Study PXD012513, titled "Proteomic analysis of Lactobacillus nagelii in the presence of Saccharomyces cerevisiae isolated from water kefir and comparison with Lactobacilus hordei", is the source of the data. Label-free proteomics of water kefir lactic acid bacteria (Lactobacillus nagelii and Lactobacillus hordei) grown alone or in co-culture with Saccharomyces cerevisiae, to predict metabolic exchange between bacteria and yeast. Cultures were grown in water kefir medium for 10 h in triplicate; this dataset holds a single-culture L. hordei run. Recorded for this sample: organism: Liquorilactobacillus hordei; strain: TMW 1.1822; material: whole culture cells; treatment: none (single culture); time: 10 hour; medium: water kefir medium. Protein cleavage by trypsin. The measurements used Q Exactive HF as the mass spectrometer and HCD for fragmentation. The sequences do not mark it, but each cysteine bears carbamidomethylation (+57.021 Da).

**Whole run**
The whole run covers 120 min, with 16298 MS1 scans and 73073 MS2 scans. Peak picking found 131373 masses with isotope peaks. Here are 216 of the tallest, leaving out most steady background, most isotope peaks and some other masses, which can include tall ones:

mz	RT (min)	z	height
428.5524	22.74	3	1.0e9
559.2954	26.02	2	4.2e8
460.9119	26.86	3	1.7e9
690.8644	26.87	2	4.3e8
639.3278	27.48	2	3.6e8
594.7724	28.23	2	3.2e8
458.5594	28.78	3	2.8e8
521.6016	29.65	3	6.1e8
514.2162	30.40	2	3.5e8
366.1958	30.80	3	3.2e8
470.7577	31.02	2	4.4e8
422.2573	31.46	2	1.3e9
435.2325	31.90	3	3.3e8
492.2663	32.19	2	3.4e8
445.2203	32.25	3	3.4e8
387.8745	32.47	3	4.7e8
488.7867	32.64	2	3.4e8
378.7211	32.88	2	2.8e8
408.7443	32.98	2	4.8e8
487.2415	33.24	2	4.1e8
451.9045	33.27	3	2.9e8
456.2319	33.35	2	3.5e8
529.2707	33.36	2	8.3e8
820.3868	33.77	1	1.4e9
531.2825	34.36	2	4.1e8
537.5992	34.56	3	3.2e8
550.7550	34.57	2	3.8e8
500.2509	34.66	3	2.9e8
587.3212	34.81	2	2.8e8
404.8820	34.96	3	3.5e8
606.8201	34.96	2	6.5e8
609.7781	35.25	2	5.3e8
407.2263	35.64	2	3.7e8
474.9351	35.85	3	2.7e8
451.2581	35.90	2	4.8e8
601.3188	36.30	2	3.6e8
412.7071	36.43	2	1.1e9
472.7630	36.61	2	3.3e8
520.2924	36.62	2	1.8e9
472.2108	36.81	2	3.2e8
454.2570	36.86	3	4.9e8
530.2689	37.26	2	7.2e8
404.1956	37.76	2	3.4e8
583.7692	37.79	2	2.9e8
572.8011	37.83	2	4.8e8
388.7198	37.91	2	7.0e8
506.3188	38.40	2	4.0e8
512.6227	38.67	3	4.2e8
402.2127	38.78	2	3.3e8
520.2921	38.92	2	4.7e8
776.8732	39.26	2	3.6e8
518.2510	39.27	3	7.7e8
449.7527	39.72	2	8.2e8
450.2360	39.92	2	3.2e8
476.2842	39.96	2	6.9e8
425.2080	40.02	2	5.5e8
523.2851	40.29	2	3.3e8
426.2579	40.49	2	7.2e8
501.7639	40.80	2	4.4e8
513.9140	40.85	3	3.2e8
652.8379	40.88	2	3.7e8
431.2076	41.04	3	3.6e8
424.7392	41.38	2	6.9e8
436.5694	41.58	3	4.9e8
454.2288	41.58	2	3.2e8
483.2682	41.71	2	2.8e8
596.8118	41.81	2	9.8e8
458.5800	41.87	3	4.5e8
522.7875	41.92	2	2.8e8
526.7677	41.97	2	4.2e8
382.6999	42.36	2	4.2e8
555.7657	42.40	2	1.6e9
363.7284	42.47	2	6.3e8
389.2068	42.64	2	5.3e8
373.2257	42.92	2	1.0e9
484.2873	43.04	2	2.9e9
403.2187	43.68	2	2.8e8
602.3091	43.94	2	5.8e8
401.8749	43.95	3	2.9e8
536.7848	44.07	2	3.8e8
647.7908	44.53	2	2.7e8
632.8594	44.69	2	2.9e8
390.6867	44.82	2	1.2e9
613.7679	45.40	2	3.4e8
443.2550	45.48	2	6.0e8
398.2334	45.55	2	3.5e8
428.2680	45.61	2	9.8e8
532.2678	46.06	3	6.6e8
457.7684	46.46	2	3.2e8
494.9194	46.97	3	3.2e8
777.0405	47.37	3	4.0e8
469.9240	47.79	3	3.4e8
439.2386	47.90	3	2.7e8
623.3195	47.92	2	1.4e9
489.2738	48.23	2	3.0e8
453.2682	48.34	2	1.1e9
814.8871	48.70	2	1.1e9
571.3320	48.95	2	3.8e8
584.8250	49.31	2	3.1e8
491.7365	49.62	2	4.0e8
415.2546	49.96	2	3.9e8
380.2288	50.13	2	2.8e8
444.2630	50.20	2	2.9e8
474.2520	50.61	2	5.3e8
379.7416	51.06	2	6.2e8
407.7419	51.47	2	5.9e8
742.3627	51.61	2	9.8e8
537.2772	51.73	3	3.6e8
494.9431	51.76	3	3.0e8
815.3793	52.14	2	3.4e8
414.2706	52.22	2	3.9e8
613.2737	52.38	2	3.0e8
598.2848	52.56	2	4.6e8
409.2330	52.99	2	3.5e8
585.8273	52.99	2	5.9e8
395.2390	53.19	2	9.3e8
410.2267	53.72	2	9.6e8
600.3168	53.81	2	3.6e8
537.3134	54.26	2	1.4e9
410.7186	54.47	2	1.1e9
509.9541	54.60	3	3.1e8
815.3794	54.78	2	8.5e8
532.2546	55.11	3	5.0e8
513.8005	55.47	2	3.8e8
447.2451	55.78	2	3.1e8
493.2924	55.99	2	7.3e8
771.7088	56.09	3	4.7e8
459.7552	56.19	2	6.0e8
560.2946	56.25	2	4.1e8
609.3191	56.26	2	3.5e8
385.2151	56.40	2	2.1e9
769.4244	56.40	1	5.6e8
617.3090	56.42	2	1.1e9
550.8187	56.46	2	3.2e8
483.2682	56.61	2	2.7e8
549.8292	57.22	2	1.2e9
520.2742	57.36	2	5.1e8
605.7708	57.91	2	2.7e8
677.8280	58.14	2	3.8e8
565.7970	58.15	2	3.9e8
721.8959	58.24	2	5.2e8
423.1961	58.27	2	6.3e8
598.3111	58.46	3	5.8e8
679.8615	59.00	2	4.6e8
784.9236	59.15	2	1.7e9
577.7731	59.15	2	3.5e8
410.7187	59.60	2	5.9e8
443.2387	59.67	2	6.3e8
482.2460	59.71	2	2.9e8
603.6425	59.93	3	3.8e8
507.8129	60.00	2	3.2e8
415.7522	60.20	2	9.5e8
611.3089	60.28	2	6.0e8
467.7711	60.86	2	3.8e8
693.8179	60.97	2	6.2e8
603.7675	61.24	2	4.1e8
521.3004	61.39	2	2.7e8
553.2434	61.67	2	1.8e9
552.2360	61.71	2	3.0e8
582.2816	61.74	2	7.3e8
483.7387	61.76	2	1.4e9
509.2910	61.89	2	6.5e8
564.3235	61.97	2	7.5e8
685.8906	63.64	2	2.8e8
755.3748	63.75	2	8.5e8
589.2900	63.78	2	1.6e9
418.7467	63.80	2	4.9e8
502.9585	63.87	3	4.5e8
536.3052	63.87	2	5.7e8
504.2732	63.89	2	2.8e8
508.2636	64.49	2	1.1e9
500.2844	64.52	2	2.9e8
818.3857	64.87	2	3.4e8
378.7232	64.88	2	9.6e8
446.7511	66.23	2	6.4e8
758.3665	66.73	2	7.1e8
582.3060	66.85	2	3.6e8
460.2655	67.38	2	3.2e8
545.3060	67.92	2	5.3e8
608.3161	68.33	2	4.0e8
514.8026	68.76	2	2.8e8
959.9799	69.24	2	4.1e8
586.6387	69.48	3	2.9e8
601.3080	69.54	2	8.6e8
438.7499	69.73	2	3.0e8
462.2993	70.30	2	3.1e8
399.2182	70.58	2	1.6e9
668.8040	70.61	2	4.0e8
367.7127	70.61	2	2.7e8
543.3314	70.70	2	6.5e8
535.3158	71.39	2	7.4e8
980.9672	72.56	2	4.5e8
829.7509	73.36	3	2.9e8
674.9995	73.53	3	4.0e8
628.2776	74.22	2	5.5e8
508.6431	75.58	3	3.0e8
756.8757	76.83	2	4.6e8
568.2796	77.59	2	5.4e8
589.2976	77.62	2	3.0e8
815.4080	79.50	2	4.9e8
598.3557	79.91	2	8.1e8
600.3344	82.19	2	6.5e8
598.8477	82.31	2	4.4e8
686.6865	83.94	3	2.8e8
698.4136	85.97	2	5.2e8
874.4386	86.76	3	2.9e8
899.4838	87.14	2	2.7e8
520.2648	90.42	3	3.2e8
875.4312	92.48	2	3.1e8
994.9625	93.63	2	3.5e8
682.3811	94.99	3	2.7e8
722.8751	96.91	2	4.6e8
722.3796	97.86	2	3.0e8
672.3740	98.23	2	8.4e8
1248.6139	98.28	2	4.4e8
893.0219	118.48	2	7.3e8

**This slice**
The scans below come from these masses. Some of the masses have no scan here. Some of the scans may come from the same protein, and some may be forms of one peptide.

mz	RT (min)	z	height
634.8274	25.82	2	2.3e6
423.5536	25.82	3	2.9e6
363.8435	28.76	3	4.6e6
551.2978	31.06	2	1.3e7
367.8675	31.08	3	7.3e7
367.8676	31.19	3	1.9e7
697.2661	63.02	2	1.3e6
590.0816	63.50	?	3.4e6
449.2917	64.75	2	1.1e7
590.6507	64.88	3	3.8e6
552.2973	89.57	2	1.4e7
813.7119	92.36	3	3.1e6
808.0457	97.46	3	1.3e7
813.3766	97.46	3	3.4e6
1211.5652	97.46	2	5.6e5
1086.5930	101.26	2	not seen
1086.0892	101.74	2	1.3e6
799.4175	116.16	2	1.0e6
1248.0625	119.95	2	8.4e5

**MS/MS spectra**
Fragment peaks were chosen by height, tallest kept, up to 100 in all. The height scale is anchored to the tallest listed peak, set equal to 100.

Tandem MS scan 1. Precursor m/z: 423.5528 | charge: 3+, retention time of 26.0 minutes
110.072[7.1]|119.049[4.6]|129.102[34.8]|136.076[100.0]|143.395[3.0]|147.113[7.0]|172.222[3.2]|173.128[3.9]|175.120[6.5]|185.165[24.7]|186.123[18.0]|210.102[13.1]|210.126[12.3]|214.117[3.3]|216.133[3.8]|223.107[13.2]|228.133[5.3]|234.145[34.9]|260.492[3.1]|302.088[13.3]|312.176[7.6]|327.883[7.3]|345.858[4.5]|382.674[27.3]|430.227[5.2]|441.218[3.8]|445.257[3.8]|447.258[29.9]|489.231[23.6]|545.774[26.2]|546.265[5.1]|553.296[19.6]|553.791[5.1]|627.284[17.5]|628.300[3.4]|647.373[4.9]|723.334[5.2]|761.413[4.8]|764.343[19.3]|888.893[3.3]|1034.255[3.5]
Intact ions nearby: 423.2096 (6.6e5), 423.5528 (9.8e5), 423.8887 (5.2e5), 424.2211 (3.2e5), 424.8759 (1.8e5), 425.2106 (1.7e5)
Fragment assignments: 147.113 y1 +K; 234.145 y2 +S; 447.258 y4 +NV; 647.373 y6 +TV; 761.413 y7 +N; 445.257 y8(2+) +K; 553.296 y10(2+) +SE; 723.334 b6; 129.102 y1-H2O; 216.133 y2-H2O; 430.227 y4-NH3; 223.107 a2; 186.123 int(VN-CO); 214.117 int(VN); 136.076 imm Y
Putative peptide: YSEKNTVNVSK (confidence 0.99)
Source protein: Threonine--tRNA ligase (thrS, A0A3Q8C9X4, Liquorilactobacillus hordei)

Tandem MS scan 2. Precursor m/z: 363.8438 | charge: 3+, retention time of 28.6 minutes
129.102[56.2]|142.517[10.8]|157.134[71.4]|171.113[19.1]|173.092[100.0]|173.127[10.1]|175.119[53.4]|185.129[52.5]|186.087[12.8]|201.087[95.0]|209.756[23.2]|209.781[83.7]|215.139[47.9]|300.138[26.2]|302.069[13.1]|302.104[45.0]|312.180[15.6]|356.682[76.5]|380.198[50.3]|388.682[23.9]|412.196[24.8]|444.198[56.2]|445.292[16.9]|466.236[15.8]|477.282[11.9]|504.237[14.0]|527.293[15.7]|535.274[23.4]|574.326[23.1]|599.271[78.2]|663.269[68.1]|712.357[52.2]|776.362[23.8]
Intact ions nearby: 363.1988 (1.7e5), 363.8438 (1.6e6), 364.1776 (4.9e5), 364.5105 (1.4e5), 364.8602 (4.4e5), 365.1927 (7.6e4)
Fragment assignments: 175.119 y1 +R; 312.180 y2 +H; 663.269 y5 +GM(+15.99)M(+15.99); 776.362 y6 +L; 388.682 y6(2+); 185.129 b2 +IA; 599.271 y5-CH4SO; 712.357 y6-CH4SO; 356.682 y6-CH4SO(2+); 444.198 y7-H2O(2+); 157.134 a2
Putative peptide: IAELGM(+15.99)M(+15.99)HR (confidence 0.99)
Source protein: Threonine--tRNA ligase (thrS, A0A3Q8C9X4, Liquorilactobacillus hordei)

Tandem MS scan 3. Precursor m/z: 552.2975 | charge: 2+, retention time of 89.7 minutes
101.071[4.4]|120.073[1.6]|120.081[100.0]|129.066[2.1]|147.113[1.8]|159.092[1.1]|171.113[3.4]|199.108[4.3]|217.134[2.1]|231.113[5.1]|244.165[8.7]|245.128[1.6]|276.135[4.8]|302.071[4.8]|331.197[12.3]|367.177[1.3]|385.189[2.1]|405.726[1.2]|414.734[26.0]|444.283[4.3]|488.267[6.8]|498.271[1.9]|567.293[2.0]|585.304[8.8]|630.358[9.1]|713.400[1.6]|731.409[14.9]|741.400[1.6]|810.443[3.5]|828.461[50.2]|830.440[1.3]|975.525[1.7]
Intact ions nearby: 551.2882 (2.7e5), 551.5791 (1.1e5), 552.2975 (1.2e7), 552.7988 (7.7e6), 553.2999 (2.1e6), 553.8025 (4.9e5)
Fragment assignments: 147.113 y1 +K; 244.165 y2 +P; 331.197 y3 +S; 444.283 y4 +L; 630.358 y5 +W; 731.409 y6 +T; 828.461 y7 +P; 414.734 y7(2+); 975.525 y8 +F; 488.267 y8(2+); 129.066 b2 +GA; 276.135 b3 +F; 713.400 y6-H2O; 810.443 y7-H2O; 405.726 y7-H2O(2+); 101.071 a2; 171.113 int(PT-CO); 199.108 int(PT); 217.134 int(FP-CO); 245.128 int(FP); 367.177 int(PTW-H2O); 385.189 int(PTW); 498.271 int(PTWL); 585.304 int(PTWLS); 120.081 imm F; 159.092 imm W
Putative peptide: GAFPTWLSPK (confidence 0.99)
Source protein: Threonine--tRNA ligase (thrS, A0A3Q8C9X4, Liquorilactobacillus hordei)

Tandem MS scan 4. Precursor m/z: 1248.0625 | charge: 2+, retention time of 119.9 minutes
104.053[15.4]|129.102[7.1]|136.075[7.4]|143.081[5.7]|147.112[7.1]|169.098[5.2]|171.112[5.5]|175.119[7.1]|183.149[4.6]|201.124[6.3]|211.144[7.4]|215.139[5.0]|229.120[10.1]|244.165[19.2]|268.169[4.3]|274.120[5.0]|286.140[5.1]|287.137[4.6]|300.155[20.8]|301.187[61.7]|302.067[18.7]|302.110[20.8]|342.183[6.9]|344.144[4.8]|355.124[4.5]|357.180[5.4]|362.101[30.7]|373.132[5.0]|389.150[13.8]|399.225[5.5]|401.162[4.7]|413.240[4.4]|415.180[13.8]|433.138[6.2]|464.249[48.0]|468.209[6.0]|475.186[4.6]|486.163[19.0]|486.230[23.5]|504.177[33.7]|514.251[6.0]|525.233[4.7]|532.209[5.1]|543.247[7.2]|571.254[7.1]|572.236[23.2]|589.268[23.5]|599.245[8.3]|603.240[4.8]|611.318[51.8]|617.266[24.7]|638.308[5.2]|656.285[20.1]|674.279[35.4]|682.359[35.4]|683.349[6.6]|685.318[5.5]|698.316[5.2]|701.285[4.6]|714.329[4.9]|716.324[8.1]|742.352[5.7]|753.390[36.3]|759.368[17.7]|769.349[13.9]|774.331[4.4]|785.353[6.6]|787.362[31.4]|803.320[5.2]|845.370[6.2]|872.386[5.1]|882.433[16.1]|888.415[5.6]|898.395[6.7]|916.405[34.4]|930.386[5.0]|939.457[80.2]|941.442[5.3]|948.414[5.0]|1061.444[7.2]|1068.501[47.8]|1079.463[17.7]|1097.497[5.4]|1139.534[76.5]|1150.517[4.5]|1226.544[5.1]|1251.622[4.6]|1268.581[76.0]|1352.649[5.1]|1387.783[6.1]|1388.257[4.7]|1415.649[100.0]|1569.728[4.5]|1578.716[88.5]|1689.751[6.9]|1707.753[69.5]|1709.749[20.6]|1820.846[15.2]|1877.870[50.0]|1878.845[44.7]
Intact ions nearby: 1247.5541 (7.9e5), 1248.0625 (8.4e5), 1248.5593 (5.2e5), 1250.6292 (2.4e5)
Fragment assignments: 147.112 y1 +K; 244.165 y2 +P; 301.187 y3 +G; 464.249 y4 +Y; 611.318 y5 +F; 682.359 y6 +A; 753.390 y7 +A; 882.433 y8 +E; 939.457 y9 +G; 1068.501 y10 +E; 1139.534 y11 +A; 1268.581 y12 +E; 1415.649 y13 +F; 1578.716 y14 +Y; 1707.753 y15 +E; 1820.846 y16 +L; 1877.870 y17 +G; 143.081 b2 +AA; 274.120 b3 +M; 389.150 b4 +D; 504.177 b5 +D; 617.266 b6 +L; 674.279 b7 +G; 787.362 b8 +L; 916.405 b9 +E; 1079.463 b10 +Y; 1226.544 b11 +F; 129.102 y1-H2O; 1689.751 y15-H2O; 845.370 y15-H2O(2+); 486.163 b5-H2O; 599.245 b6-H2O; 769.349 b8-H2O; 898.395 b9-H2O; 1061.444 b10-H2O; 589.268 a6; 759.368 a8; 888.415 a9; 171.112 int(LG); 201.124 int(DL-CO); 229.120 int(DL); 286.140 int(DLG); 300.155 int(GLE); 344.144 int(DDL); 362.101 int(MDD); 399.225 int(DLGL); 413.240 int(LGLE); 433.138 int(AMDD); 475.186 int(MDDL); 104.053 imm M; 136.075 imm Y
Putative peptide: AAMDDLGLEYFEAEGEAAFYGPK picked at isotope +1 (confidence 0.99)
Source protein: Threonine--tRNA ligase (thrS, A0A3Q8C9X4, Liquorilactobacillus hordei)

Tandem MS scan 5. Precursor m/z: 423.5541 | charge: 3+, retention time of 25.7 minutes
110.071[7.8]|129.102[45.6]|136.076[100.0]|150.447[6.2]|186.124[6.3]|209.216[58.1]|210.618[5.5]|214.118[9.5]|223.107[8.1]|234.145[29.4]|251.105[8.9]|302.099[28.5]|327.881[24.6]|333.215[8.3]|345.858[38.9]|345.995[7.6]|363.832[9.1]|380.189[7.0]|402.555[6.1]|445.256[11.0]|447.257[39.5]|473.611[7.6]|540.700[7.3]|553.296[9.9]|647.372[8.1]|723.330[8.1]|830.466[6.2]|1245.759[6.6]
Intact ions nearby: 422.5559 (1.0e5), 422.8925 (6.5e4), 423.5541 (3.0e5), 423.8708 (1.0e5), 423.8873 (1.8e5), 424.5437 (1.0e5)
Same precursor as scan 1 and at about the same time. Recurring here: that scan's b6, y2, y4, y6, y8(2+) and y10(2+).
Fragment assignments: 234.145 y2 +SK; 333.215 y3 +V; 447.257 y4 +N; 647.372 y6 +TV; 445.256 y8(2+) +KN; 553.296 y10(2+) +SE; 251.105 b2 +YS; 723.330 b6; 129.102 y1-H2O; 223.107 a2; 186.124 int(VN-CO); 214.118 int(VN); 136.076 imm Y
Putative peptide: YSEKNTVNVSK (confidence 0.99)
Source protein: Threonine--tRNA ligase (thrS, A0A3Q8C9X4, Liquorilactobacillus hordei)

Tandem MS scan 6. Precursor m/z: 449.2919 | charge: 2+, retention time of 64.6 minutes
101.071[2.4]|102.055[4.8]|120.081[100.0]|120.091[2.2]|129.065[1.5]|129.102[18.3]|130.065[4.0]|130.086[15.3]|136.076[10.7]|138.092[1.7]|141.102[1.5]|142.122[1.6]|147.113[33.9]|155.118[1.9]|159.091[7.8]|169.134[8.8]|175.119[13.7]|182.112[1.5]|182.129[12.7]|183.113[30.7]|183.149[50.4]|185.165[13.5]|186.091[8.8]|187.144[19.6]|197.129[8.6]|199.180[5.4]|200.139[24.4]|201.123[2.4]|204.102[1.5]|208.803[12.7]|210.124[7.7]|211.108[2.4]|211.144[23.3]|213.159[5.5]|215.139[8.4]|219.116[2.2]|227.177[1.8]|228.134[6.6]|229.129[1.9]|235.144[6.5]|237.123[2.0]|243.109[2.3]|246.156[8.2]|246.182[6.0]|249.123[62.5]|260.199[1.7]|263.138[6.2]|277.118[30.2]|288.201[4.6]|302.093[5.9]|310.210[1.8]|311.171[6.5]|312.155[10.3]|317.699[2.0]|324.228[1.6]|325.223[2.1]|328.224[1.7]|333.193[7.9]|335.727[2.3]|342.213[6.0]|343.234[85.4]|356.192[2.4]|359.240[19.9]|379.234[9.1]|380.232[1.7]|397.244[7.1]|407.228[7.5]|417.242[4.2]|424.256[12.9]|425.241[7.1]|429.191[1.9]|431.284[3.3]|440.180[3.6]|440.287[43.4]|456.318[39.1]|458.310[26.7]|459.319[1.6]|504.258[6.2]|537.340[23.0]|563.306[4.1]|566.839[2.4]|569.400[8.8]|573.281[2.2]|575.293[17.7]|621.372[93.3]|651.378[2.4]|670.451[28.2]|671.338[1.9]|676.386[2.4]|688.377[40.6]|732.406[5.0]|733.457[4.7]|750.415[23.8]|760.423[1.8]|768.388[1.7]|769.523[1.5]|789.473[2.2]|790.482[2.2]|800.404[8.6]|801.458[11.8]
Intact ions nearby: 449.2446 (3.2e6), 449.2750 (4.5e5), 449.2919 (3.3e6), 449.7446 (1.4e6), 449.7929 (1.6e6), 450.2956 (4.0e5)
Fragment assignments: 147.113 y1 +K; 246.182 y2 +V; 343.234 y3 +P; 456.318 y4 +I; 569.400 y5 +I; 670.451 y6 +T; 335.727 y6(2+); 769.523 y7 +V; 228.134 b2 +QV; 129.102 y1-H2O; 130.086 y1-NH3; 325.223 y3-H2O; 210.124 b2-H2O; 211.108 b2-NH3; 311.171 b3-H2O; 312.155 b3-NH3; 424.256 b4-H2O; 425.241 b4-NH3; 537.340 b5-H2O; 733.457 b7-H2O; 101.071 a1; 200.139 a2; 440.287 p-H2O(2+); 310.210 int(IPV); 324.228 int(IIP); 328.224 int(TII)
Putative peptide: QVTIIPVK (confidence 0.99)
Source protein: Threonine--tRNA ligase (thrS, A0A3Q8C9X4, Liquorilactobacillus hordei)
Likely co-fragmented peptide: FEYVLAR (2+, m/z 449.24): 175.119 y1; 246.156 y2; 277.118 b2; 359.240 y3; 440.180 b3; 458.310 y4; 621.372 y5; 750.415 y6

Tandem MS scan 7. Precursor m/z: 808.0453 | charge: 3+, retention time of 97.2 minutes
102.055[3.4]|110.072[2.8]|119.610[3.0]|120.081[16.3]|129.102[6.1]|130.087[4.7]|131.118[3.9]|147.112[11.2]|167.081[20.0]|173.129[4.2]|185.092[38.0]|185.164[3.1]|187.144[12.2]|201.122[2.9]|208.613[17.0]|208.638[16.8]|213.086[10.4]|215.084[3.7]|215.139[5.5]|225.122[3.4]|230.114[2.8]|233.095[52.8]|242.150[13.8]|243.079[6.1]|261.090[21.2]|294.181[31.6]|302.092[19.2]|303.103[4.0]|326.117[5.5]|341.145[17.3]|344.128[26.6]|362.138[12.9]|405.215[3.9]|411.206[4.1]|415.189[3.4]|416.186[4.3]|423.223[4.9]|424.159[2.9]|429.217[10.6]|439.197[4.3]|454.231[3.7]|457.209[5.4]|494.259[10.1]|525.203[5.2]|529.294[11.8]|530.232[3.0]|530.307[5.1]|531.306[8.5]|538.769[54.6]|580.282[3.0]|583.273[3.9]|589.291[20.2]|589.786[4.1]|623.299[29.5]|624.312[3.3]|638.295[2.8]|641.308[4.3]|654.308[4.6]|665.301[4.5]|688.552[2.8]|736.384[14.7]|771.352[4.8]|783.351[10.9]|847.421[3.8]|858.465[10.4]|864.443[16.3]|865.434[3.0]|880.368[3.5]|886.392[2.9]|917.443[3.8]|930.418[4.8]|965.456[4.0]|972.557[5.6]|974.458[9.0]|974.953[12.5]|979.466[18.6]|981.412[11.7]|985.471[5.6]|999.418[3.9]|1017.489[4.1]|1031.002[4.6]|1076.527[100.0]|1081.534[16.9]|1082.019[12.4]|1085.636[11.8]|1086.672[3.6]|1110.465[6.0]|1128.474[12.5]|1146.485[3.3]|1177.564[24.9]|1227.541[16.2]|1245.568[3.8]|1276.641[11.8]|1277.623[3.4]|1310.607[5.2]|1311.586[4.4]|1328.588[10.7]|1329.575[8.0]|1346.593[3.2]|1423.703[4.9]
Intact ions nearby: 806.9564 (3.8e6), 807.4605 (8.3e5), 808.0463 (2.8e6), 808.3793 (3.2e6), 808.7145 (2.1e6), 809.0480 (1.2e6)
Fragment assignments: 147.112 y1 +K; 294.181 y2 +F; 423.223 y3 +E; 494.259 y4 +A; 623.299 y5 +E; 736.384 y6 +I; 864.443 y7 +Q; 979.466 y8 +D; 1076.527 y9 +P; 538.769 y9(2+); 1177.564 y10 +T; 589.291 y10(2+); 1276.641 y11 +V; 1423.703 y12 +F; 917.443 y16(2+); 974.458 y17(2+) +N; 1031.002 y18(2+) +L; 1081.534 y19(2+) +T; 261.090 b2 +EM; 362.138 b3 +T; 999.418 b9; 1146.485 b10 +F; 1245.568 b11 +V; 1346.593 b12 +T; 129.102 y1-H2O; 130.087 y1-NH3; 405.215 y3-H2O; 847.421 y7-NH3; 580.282 y10-H2O(2+); 965.456 y17-H2O(2+); 243.079 b2-H2O; 344.128 b3-H2O; 457.209 b4-H2O; 880.368 b8-H2O; 981.412 b9-H2O; 1128.474 b10-H2O; 1227.541 b11-H2O; 1328.588 b12-H2O; 1329.575 b12-NH3; 665.301 b12-NH3(2+); 102.055 a1; 233.095 a2; 173.129 int(VT-CO); 185.092 int(PD-CO); 187.144 int(TL-CO); 201.122 int(VT); 213.086 int(PD); 215.139 int(TL); 242.150 int(QI); 341.145 int(PDQ); 424.159 int(NDGH); 454.231 int(PDQI); 583.273 int(PDQIE); 654.308 int(PDQIEA); 110.072 imm H; 120.081 imm F; 974.953 y17(2+) 13C
Putative peptide: EMTLNDGHTFVTPDQIEAEFK (confidence 0.99)
Source protein: Threonine--tRNA ligase (thrS, A0A3Q8C9X4, Liquorilactobacillus hordei)

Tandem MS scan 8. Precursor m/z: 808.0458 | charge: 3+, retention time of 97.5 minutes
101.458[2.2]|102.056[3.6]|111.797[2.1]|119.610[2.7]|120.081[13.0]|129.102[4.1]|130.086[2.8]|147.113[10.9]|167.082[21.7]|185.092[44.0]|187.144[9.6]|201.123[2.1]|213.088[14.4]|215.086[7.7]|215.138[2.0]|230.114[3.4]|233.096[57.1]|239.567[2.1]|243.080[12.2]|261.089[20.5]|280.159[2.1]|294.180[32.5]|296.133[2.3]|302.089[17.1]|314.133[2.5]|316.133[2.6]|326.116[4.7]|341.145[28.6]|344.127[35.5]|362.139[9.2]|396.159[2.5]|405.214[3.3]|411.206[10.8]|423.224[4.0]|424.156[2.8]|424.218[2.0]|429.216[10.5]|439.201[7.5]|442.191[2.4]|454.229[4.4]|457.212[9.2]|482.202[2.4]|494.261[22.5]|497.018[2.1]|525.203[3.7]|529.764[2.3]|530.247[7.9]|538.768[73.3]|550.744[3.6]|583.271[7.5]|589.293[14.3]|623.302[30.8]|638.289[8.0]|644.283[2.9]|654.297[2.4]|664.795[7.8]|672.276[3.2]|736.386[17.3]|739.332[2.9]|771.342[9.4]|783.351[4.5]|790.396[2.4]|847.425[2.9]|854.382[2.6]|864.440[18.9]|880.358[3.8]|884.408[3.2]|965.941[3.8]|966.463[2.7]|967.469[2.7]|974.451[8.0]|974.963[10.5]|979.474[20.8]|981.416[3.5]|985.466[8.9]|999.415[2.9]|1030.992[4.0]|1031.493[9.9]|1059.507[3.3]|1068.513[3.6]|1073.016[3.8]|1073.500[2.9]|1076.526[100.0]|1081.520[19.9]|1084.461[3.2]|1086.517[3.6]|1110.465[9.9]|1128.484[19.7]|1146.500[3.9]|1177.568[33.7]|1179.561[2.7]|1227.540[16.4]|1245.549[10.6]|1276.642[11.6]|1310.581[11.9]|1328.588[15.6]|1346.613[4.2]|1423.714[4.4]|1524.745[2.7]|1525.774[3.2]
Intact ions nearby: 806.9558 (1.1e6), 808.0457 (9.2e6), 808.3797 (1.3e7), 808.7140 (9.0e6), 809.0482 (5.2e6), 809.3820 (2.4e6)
The same precursor as scan 7 and at about the same time. Recurring here: that scan's y9(2+), y10, y10(2+), y11, y12, y17(2+), y18(2+) and y19(2+).
Fragment assignments: 147.113 y1 +K; 294.180 y2 +F; 423.224 y3 +E; 494.261 y4 +A; 623.302 y5 +E; 736.386 y6 +I; 864.440 y7 +Q; 979.474 y8 +D; 1076.526 y9 +P; 538.768 y9(2+); 1177.568 y10 +T; 589.293 y10(2+); 1276.642 y11 +V; 1423.714 y12 +F; 1524.745 y13 +T; 974.451 y17(2+); 1030.992 y18(2+) +L; 1081.520 y19(2+) +T; 261.089 b2 +EM; 362.139 b3 +T; 999.415 b9; 1146.500 b10 +F; 1245.549 b11 +V; 1346.613 b12 +T; 129.102 y1-H2O; 130.086 y1-NH3; 405.214 y3-H2O; 847.425 y7-NH3; 424.218 y7-NH3(2+); 1059.507 y9-NH3; 529.764 y9-H2O(2+); 530.247 y9-NH3(2+); 965.941 y17-NH3(2+); 1073.016 y19-NH3(2+); 243.080 b2-H2O; 344.127 b3-H2O; 457.212 b4-H2O; 880.358 b8-H2O; 981.416 b9-H2O; 1128.484 b10-H2O; 1227.540 b11-H2O; 1328.588 b12-H2O; 664.795 b12-H2O(2+); 771.342 b14-NH3(2+); 102.056 a1; 233.096 a2; 185.092 int(PD-CO); 187.144 int(TL-CO); 201.123 int(VT); 213.088 int(PD); 215.138 int(TL); 296.133 int(GHT); 314.133 int(TPD); 341.145 int(PDQ); 424.156 int(NDGH); 442.191 int(TPDQ); 454.229 int(PDQI); 583.271 int(PDQIE); 120.081 imm F
Putative peptide: EMTLNDGHTFVTPDQIEAEFK (confidence 0.99)
Source protein: Threonine--tRNA ligase (thrS, A0A3Q8C9X4, Liquorilactobacillus hordei)

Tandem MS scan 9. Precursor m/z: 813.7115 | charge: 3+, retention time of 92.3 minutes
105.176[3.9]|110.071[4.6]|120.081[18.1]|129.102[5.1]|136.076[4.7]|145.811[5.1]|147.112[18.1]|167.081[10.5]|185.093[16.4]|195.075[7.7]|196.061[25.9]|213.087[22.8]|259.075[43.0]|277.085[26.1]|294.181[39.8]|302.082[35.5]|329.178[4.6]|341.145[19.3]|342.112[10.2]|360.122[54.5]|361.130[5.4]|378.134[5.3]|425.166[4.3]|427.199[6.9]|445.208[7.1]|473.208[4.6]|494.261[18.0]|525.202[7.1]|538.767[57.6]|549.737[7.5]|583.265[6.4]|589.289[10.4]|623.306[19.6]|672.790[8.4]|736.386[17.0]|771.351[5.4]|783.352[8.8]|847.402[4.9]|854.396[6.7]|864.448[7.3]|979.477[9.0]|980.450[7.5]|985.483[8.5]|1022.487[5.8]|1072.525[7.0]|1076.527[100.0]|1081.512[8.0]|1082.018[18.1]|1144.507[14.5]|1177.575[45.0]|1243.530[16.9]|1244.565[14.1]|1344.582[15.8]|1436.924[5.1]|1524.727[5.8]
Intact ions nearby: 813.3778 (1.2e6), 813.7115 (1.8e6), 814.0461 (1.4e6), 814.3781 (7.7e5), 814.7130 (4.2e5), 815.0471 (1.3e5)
Fragment assignments: 147.112 y1 +K; 294.181 y2 +F; 494.261 y4 +AE; 623.306 y5 +E; 736.386 y6 +I; 864.448 y7 +Q; 979.477 y8 +D; 1076.527 y9 +P; 538.767 y9(2+); 1177.575 y10 +T; 589.289 y10(2+); 277.085 b2 +EM(+15.99); 378.134 b3 +T; 129.102 y1-H2O; 1022.487 y18-NH3(2+); 1072.525 y19-H2O(2+); 213.087 b2-CH4SO; 259.075 b2-H2O; 360.122 b3-H2O; 473.208 b4-H2O; 1243.530 b11-H2O; 1344.582 b12-H2O; 341.145 int(PDQ); 110.071 imm H; 120.081 imm F
Putative peptide: EM(+15.99)TLNDGHTFVTPDQIEAEFK picked at isotope +1 (confidence 0.99)
Source protein: Threonine--tRNA ligase (thrS, A0A3Q8C9X4, Liquorilactobacillus hordei)

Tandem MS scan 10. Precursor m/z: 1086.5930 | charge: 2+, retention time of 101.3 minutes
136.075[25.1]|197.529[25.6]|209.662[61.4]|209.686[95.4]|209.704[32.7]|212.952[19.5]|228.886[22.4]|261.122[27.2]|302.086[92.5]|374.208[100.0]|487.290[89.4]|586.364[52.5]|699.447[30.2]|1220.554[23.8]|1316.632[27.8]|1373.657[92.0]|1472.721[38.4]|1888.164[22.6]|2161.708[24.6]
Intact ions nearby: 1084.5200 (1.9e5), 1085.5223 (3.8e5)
Fragment assignments: 1316.632 y12; 1373.657 y13 +G; 1472.721 y14 +V; 374.208 b3 +IPY; 487.290 b4 +I; 699.447 b6 +LV; 261.122 int(PY); 136.075 imm Y
Putative peptide: IPYILVVGDQEVASNEVAVR picked at isotope +1 (confidence 0.90)
Source protein: Threonine--tRNA ligase (thrS, A0A3Q8C9X4, Liquorilactobacillus hordei)

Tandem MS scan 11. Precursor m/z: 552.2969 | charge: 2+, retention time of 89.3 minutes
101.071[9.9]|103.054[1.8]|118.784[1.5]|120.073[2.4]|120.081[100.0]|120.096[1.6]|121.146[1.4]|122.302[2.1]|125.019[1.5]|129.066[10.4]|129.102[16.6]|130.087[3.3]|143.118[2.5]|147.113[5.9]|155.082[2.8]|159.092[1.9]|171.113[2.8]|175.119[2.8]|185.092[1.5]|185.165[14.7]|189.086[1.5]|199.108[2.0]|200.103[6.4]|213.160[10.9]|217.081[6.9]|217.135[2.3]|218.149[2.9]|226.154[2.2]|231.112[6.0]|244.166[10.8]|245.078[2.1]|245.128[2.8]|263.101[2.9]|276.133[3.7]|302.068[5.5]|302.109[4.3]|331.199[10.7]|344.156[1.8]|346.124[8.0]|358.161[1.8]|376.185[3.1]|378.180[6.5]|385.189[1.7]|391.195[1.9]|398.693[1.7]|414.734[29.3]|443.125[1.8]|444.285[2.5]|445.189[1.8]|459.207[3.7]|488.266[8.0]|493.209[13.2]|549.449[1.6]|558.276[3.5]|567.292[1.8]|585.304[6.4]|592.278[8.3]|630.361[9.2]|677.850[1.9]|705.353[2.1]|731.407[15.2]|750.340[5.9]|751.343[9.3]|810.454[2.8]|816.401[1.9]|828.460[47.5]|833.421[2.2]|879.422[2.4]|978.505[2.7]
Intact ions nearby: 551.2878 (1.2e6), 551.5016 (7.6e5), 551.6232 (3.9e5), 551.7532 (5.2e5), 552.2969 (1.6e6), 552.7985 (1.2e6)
The same precursor as scan 3 and at about the same time. Recurring here: that scan's y2, y3, y4, y5, y6, y7, y7(2+) and y8(2+).
Fragment assignments: 147.113 y1 +K; 244.166 y2 +P; 331.199 y3 +S; 444.285 y4 +L; 630.361 y5 +W; 731.407 y6 +T; 828.460 y7 +P; 414.734 y7(2+); 488.266 y8(2+) +F; 129.066 b2 +GA; 276.133 b3 +F; 129.102 y1-H2O; 130.087 y1-NH3; 226.154 y2-H2O; 810.454 y7-H2O; 101.071 a2; 171.113 int(PT-CO); 185.092 int(SP); 199.108 int(PT); 217.135 int(FP-CO); 245.128 int(FP); 385.189 int(PTW); 585.304 int(PTWLS); 120.081 imm F; 159.092 imm W
Putative peptide: GAFPTWLSPK (confidence 0.99)
Source protein: Threonine--tRNA ligase (thrS, A0A3Q8C9X4, Liquorilactobacillus hordei)

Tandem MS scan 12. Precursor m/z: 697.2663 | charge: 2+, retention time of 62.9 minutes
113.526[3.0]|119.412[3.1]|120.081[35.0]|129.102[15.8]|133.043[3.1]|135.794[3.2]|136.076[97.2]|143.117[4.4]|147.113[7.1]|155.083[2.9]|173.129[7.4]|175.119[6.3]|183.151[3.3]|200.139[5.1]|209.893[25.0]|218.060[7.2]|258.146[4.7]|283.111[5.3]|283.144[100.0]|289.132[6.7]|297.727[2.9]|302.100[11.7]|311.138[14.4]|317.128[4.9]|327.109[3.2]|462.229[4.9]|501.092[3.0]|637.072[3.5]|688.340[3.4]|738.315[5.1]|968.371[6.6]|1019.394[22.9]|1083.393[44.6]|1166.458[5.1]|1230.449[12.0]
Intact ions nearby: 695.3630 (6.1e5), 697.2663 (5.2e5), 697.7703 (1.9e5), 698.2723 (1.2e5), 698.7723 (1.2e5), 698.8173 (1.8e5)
Fragment assignments: 147.113 y1 +K; 462.229 y3 +WE; 738.315 y5 +EM(+15.99); 968.371 y7 +DD; 1083.393 y8 +D; 1230.449 y9 +F; 311.138 b2 +YF; 129.102 y1-H2O; 258.146 y2-H2O; 1019.394 y8-CH4SO; 1166.458 y9-CH4SO; 283.144 a2; 120.081 imm F; 136.076 imm Y
Putative peptide: YFDDDEM(+15.99)WEK (confidence 0.99)
Source protein: Threonine--tRNA ligase (thrS, A0A3Q8C9X4, Liquorilactobacillus hordei)

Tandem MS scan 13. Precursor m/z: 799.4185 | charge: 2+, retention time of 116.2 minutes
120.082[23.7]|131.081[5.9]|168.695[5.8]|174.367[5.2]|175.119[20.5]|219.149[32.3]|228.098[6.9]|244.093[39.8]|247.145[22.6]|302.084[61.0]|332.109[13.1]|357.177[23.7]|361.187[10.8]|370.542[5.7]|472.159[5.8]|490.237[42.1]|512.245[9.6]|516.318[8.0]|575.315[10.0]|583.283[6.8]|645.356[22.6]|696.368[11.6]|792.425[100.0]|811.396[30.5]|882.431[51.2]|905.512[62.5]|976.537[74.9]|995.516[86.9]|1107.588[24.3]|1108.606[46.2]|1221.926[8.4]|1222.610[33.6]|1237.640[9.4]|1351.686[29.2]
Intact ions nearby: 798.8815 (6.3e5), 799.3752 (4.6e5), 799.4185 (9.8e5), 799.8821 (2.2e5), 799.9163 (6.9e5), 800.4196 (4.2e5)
Fragment assignments: 175.119 y1 +R; 512.245 y4 +SYS; 583.283 y5 +A; 696.368 y6 +I; 811.396 y7 +D; 882.431 y8 +A; 995.516 y9 +L; 1108.606 y10 +I; 1237.640 y11 +E; 1351.686 y12 +N; 247.145 b2 +FV; 361.187 b3 +N; 490.237 b4 +E; 219.149 a2; 244.093 int(NE); 357.177 int(NEI); 120.082 imm F
Putative peptide: FVNEILADIASYSR (confidence 0.90)
Source protein: Threonine--tRNA ligase (thrS, A0A3Q8C9X4, Liquorilactobacillus hordei)

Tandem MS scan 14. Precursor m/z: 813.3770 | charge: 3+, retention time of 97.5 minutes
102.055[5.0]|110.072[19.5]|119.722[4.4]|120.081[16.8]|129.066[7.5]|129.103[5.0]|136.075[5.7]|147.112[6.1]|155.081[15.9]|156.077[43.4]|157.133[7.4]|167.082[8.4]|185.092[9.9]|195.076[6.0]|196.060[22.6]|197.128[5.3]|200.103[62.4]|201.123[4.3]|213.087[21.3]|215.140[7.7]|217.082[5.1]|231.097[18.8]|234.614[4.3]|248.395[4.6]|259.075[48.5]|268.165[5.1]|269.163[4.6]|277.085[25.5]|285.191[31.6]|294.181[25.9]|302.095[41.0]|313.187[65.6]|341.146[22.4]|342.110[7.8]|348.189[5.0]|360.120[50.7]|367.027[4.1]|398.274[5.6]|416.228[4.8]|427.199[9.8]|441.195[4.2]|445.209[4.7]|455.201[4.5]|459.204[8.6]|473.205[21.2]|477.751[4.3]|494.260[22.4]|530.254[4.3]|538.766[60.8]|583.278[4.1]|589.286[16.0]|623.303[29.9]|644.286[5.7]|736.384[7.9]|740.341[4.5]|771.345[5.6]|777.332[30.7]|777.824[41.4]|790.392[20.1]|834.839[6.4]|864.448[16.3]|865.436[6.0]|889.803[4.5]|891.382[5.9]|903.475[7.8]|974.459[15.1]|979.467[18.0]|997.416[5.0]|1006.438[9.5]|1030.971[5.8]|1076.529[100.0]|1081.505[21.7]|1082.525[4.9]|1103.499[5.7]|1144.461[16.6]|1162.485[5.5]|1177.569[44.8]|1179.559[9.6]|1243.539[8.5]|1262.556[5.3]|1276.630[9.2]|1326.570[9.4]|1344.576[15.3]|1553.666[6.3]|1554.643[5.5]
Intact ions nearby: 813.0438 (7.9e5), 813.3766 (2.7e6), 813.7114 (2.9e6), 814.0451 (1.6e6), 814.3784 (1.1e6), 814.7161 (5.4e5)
Relative to scan 8, this peptide measures about 15.99 Da heavier. The peaks in common include that scan's y8, y9, y9(2+), y10, y10(2+), y11, y17(2+) and y19(2+). Moved by the same mass: that scan's b2 to 277.085, b10 to 1162.485.
Fragment assignments: 147.112 y1 +K; 294.181 y2 +F; 494.260 y4 +AE; 623.303 y5 +E; 736.384 y6 +I; 864.448 y7 +Q; 979.467 y8 +D; 1076.529 y9 +P; 538.766 y9(2+); 1177.569 y10 +T; 589.286 y10(2+); 1276.630 y11 +V; 974.459 y17(2+); 1081.505 y19(2+) +TL; 277.085 b2 +EM(+15.99); 1162.485 b10; 129.103 y1-H2O; 530.254 y9-NH3(2+); 213.087 b2-CH4SO; 259.075 b2-H2O; 360.120 b3-H2O; 473.205 b4-H2O; 997.416 b9-H2O; 1144.461 b10-H2O; 1243.539 b11-H2O; 1344.576 b12-H2O; 102.055 a1; 197.128 int(TL-H2O); 201.123 int(VT); 215.140 int(TL); 341.146 int(PDQ); 348.189 int(TFV); 110.072 imm H; 120.081 imm F
Putative peptide: EM(+15.99)TLNDGHTFVTPDQIEAEFK (confidence 0.99)
Source protein: Threonine--tRNA ligase (thrS, A0A3Q8C9X4, Liquorilactobacillus hordei)

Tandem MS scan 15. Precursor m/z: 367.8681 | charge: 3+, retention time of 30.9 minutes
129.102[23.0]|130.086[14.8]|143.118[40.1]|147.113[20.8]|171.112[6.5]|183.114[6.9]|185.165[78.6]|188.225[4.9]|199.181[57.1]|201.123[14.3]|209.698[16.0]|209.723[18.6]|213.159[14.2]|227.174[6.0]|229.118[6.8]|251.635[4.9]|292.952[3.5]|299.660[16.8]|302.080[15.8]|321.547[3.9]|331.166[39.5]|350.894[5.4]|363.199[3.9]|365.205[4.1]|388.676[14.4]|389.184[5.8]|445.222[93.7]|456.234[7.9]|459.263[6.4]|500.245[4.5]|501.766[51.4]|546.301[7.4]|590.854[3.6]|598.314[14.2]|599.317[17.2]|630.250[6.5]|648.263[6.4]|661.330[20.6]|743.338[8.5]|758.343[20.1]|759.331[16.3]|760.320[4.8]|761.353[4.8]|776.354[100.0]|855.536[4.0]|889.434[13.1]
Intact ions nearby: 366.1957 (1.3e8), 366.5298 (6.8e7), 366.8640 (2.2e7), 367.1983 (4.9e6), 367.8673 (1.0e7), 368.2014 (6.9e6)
Fragment assignments: 147.113 y1 +K; 546.301 y4 +RNE; 661.330 y5 +D; 331.166 y5(2+); 776.354 y6 +D; 388.676 y6(2+); 889.434 y7 +I; 445.222 y7(2+); 501.766 y8(2+) +L; 213.159 b2 +VL; 129.102 y1-H2O; 130.086 y1-NH3; 758.343 y6-H2O; 759.331 y6-NH3; 185.165 a2; 199.181 int(LI-CO); 201.123 int(ID-CO); 227.174 int(LI); 229.118 int(ID); 500.245 int(IDDR)
Putative peptide: VLIDDRNEK (confidence 0.99)
Source protein: Threonine--tRNA ligase (thrS, A0A3Q8C9X4, Liquorilactobacillus hordei)

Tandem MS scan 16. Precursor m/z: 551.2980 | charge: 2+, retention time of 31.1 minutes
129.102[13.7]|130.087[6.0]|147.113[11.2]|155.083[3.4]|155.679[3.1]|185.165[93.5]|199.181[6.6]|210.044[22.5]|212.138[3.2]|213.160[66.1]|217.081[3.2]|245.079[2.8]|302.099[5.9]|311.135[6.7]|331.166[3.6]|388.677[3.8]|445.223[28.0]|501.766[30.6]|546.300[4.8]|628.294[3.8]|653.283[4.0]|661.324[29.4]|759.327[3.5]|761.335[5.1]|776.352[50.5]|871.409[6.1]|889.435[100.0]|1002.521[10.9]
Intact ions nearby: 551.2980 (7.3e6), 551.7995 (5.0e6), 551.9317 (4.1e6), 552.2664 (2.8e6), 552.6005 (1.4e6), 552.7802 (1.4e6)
The same neutral mass as scan 15, in a different charge state and at about the same time. Recurring here: that scan's y4, y5, y5(2+), y6, y6(2+), y7, y7(2+) and y8(2+).
Fragment assignments: 147.113 y1 +K; 546.300 y4 +RNE; 661.324 y5 +D; 331.166 y5(2+); 776.352 y6 +D; 388.677 y6(2+); 889.435 y7 +I; 445.223 y7(2+); 1002.521 y8 +L; 501.766 y8(2+); 213.160 b2 +VL; 129.102 y1-H2O; 130.087 y1-NH3; 759.327 y6-NH3; 185.165 a2
Putative peptide: VLIDDRNEK (confidence 0.99)
Source protein: Threonine--tRNA ligase (thrS, A0A3Q8C9X4, Liquorilactobacillus hordei)

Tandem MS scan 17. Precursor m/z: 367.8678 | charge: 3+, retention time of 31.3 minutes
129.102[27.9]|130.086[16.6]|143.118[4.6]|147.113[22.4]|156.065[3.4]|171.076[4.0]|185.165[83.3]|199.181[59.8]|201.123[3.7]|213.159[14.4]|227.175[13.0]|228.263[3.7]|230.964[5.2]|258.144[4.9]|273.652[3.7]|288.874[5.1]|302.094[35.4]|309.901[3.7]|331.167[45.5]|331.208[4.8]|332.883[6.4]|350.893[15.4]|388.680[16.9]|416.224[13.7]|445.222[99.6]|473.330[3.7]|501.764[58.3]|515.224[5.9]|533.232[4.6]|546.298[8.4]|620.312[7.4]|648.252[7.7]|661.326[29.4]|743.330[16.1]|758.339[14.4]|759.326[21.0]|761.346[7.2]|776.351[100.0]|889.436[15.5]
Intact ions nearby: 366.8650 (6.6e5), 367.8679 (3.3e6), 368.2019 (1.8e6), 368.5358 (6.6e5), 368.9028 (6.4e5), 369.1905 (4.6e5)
The same neutral mass as scan 16, at another charge and at about the same time. Recurring here: scan 16's y4, y5, y5(2+), y6, y6(2+), y7, y7(2+) and y8(2+).
Fragment assignments: 147.113 y1 +K; 546.298 y4 +RNE; 273.652 y4(2+); 661.326 y5 +D; 331.167 y5(2+); 776.351 y6 +D; 388.680 y6(2+); 889.436 y7 +I; 445.222 y7(2+); 501.764 y8(2+) +L; 213.159 b2 +VL; 129.102 y1-H2O; 130.086 y1-NH3; 258.144 y2-H2O; 758.339 y6-H2O; 759.326 y6-NH3; 185.165 a2; 199.181 int(LI-CO); 227.175 int(LI); 515.224 int(DRNE)
Putative peptide: VLIDDRNEK (confidence 0.99)
Source protein: Threonine--tRNA ligase (thrS, A0A3Q8C9X4, Liquorilactobacillus hordei)

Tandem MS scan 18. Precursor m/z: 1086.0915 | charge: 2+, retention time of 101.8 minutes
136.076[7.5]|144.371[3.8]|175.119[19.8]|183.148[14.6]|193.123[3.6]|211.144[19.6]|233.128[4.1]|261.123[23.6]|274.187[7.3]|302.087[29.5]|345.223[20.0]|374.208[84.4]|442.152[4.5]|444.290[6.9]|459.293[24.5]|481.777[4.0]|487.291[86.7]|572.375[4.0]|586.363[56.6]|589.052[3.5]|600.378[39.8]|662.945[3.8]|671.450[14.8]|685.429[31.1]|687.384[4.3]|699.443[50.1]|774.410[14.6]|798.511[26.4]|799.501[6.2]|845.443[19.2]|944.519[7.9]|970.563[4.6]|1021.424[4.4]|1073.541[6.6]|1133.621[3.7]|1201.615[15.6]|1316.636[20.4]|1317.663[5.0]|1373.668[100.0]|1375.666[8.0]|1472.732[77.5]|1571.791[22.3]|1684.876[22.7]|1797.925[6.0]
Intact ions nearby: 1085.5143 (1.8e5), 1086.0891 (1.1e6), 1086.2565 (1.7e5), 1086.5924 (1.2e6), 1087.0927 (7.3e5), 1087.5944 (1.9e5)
Fragment assignments: 175.119 y1 +R; 274.187 y2 +V; 345.223 y3 +A; 444.290 y4 +V; 687.384 y6 +NE; 774.410 y7 +S; 845.443 y8 +A; 944.519 y9 +V; 1073.541 y10 +E; 1201.615 y11 +Q; 1316.636 y12 +D; 1373.668 y13 +G; 1472.732 y14 +V; 1571.791 y15 +V; 1684.876 y16 +L; 211.144 b2 +IP; 374.208 b3 +Y; 487.291 b4 +I; 600.378 b5 +L; 699.443 b6 +V; 798.511 b7 +V; 970.563 b9 +GD; 183.148 a2; 459.293 a4; 671.450 a6; 233.128 int(PY-CO); 261.123 int(PY); 586.363 int(PYILV); 685.429 int(PYILVV); 136.076 imm Y
Putative peptide: IPYILVVGDQEVASNEVAVR (confidence 0.99)
Source protein: Threonine--tRNA ligase (thrS, A0A3Q8C9X4, Liquorilactobacillus hordei)

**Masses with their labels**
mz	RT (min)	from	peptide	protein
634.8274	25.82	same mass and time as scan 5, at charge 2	YSEKNTVNVSK	thrS
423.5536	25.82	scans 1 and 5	YSEKNTVNVSK	thrS
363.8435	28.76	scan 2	IAELGM(+15.99)M(+15.99)HR	thrS
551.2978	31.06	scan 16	VLIDDRNEK	thrS
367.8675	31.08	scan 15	VLIDDRNEK	thrS
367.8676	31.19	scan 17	VLIDDRNEK	thrS
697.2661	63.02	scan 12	YFDDDEM(+15.99)WEK	thrS
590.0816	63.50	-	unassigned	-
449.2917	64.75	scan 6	QVTIIPVK	thrS
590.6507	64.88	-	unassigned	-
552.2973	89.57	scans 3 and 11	GAFPTWLSPK	thrS
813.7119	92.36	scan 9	EM(+15.99)TLNDGHTFVTPDQIEAEFK picked at isotope +1	thrS
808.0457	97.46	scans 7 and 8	EMTLNDGHTFVTPDQIEAEFK	thrS
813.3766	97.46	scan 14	EM(+15.99)TLNDGHTFVTPDQIEAEFK	thrS
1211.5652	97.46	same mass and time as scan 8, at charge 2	EMTLNDGHTFVTPDQIEAEFK	thrS
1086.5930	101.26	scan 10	IPYILVVGDQEVASNEVAVR picked at isotope +1	thrS
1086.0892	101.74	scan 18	IPYILVVGDQEVASNEVAVR	thrS
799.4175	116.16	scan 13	FVNEILADIASYSR	thrS
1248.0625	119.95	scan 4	AAMDDLGLEYFEAEGEAAFYGPK picked at isotope +1	thrS

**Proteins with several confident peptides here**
- Scans 1, 2, 3, 4, 5, 6, 7, 8, 9, 10, 11, 12, 13, 14, 15, 16, 17 and 18: 10 peptides of Threonine--tRNA ligase (thrS, A0A3Q8C9X4, Liquorilactobacillus hordei). These scans cover residues 356-364, 379-399, 432-441, 448-470, 536-553, 575-583, 596-615, 617-627 and 630-643 of its 645 residues.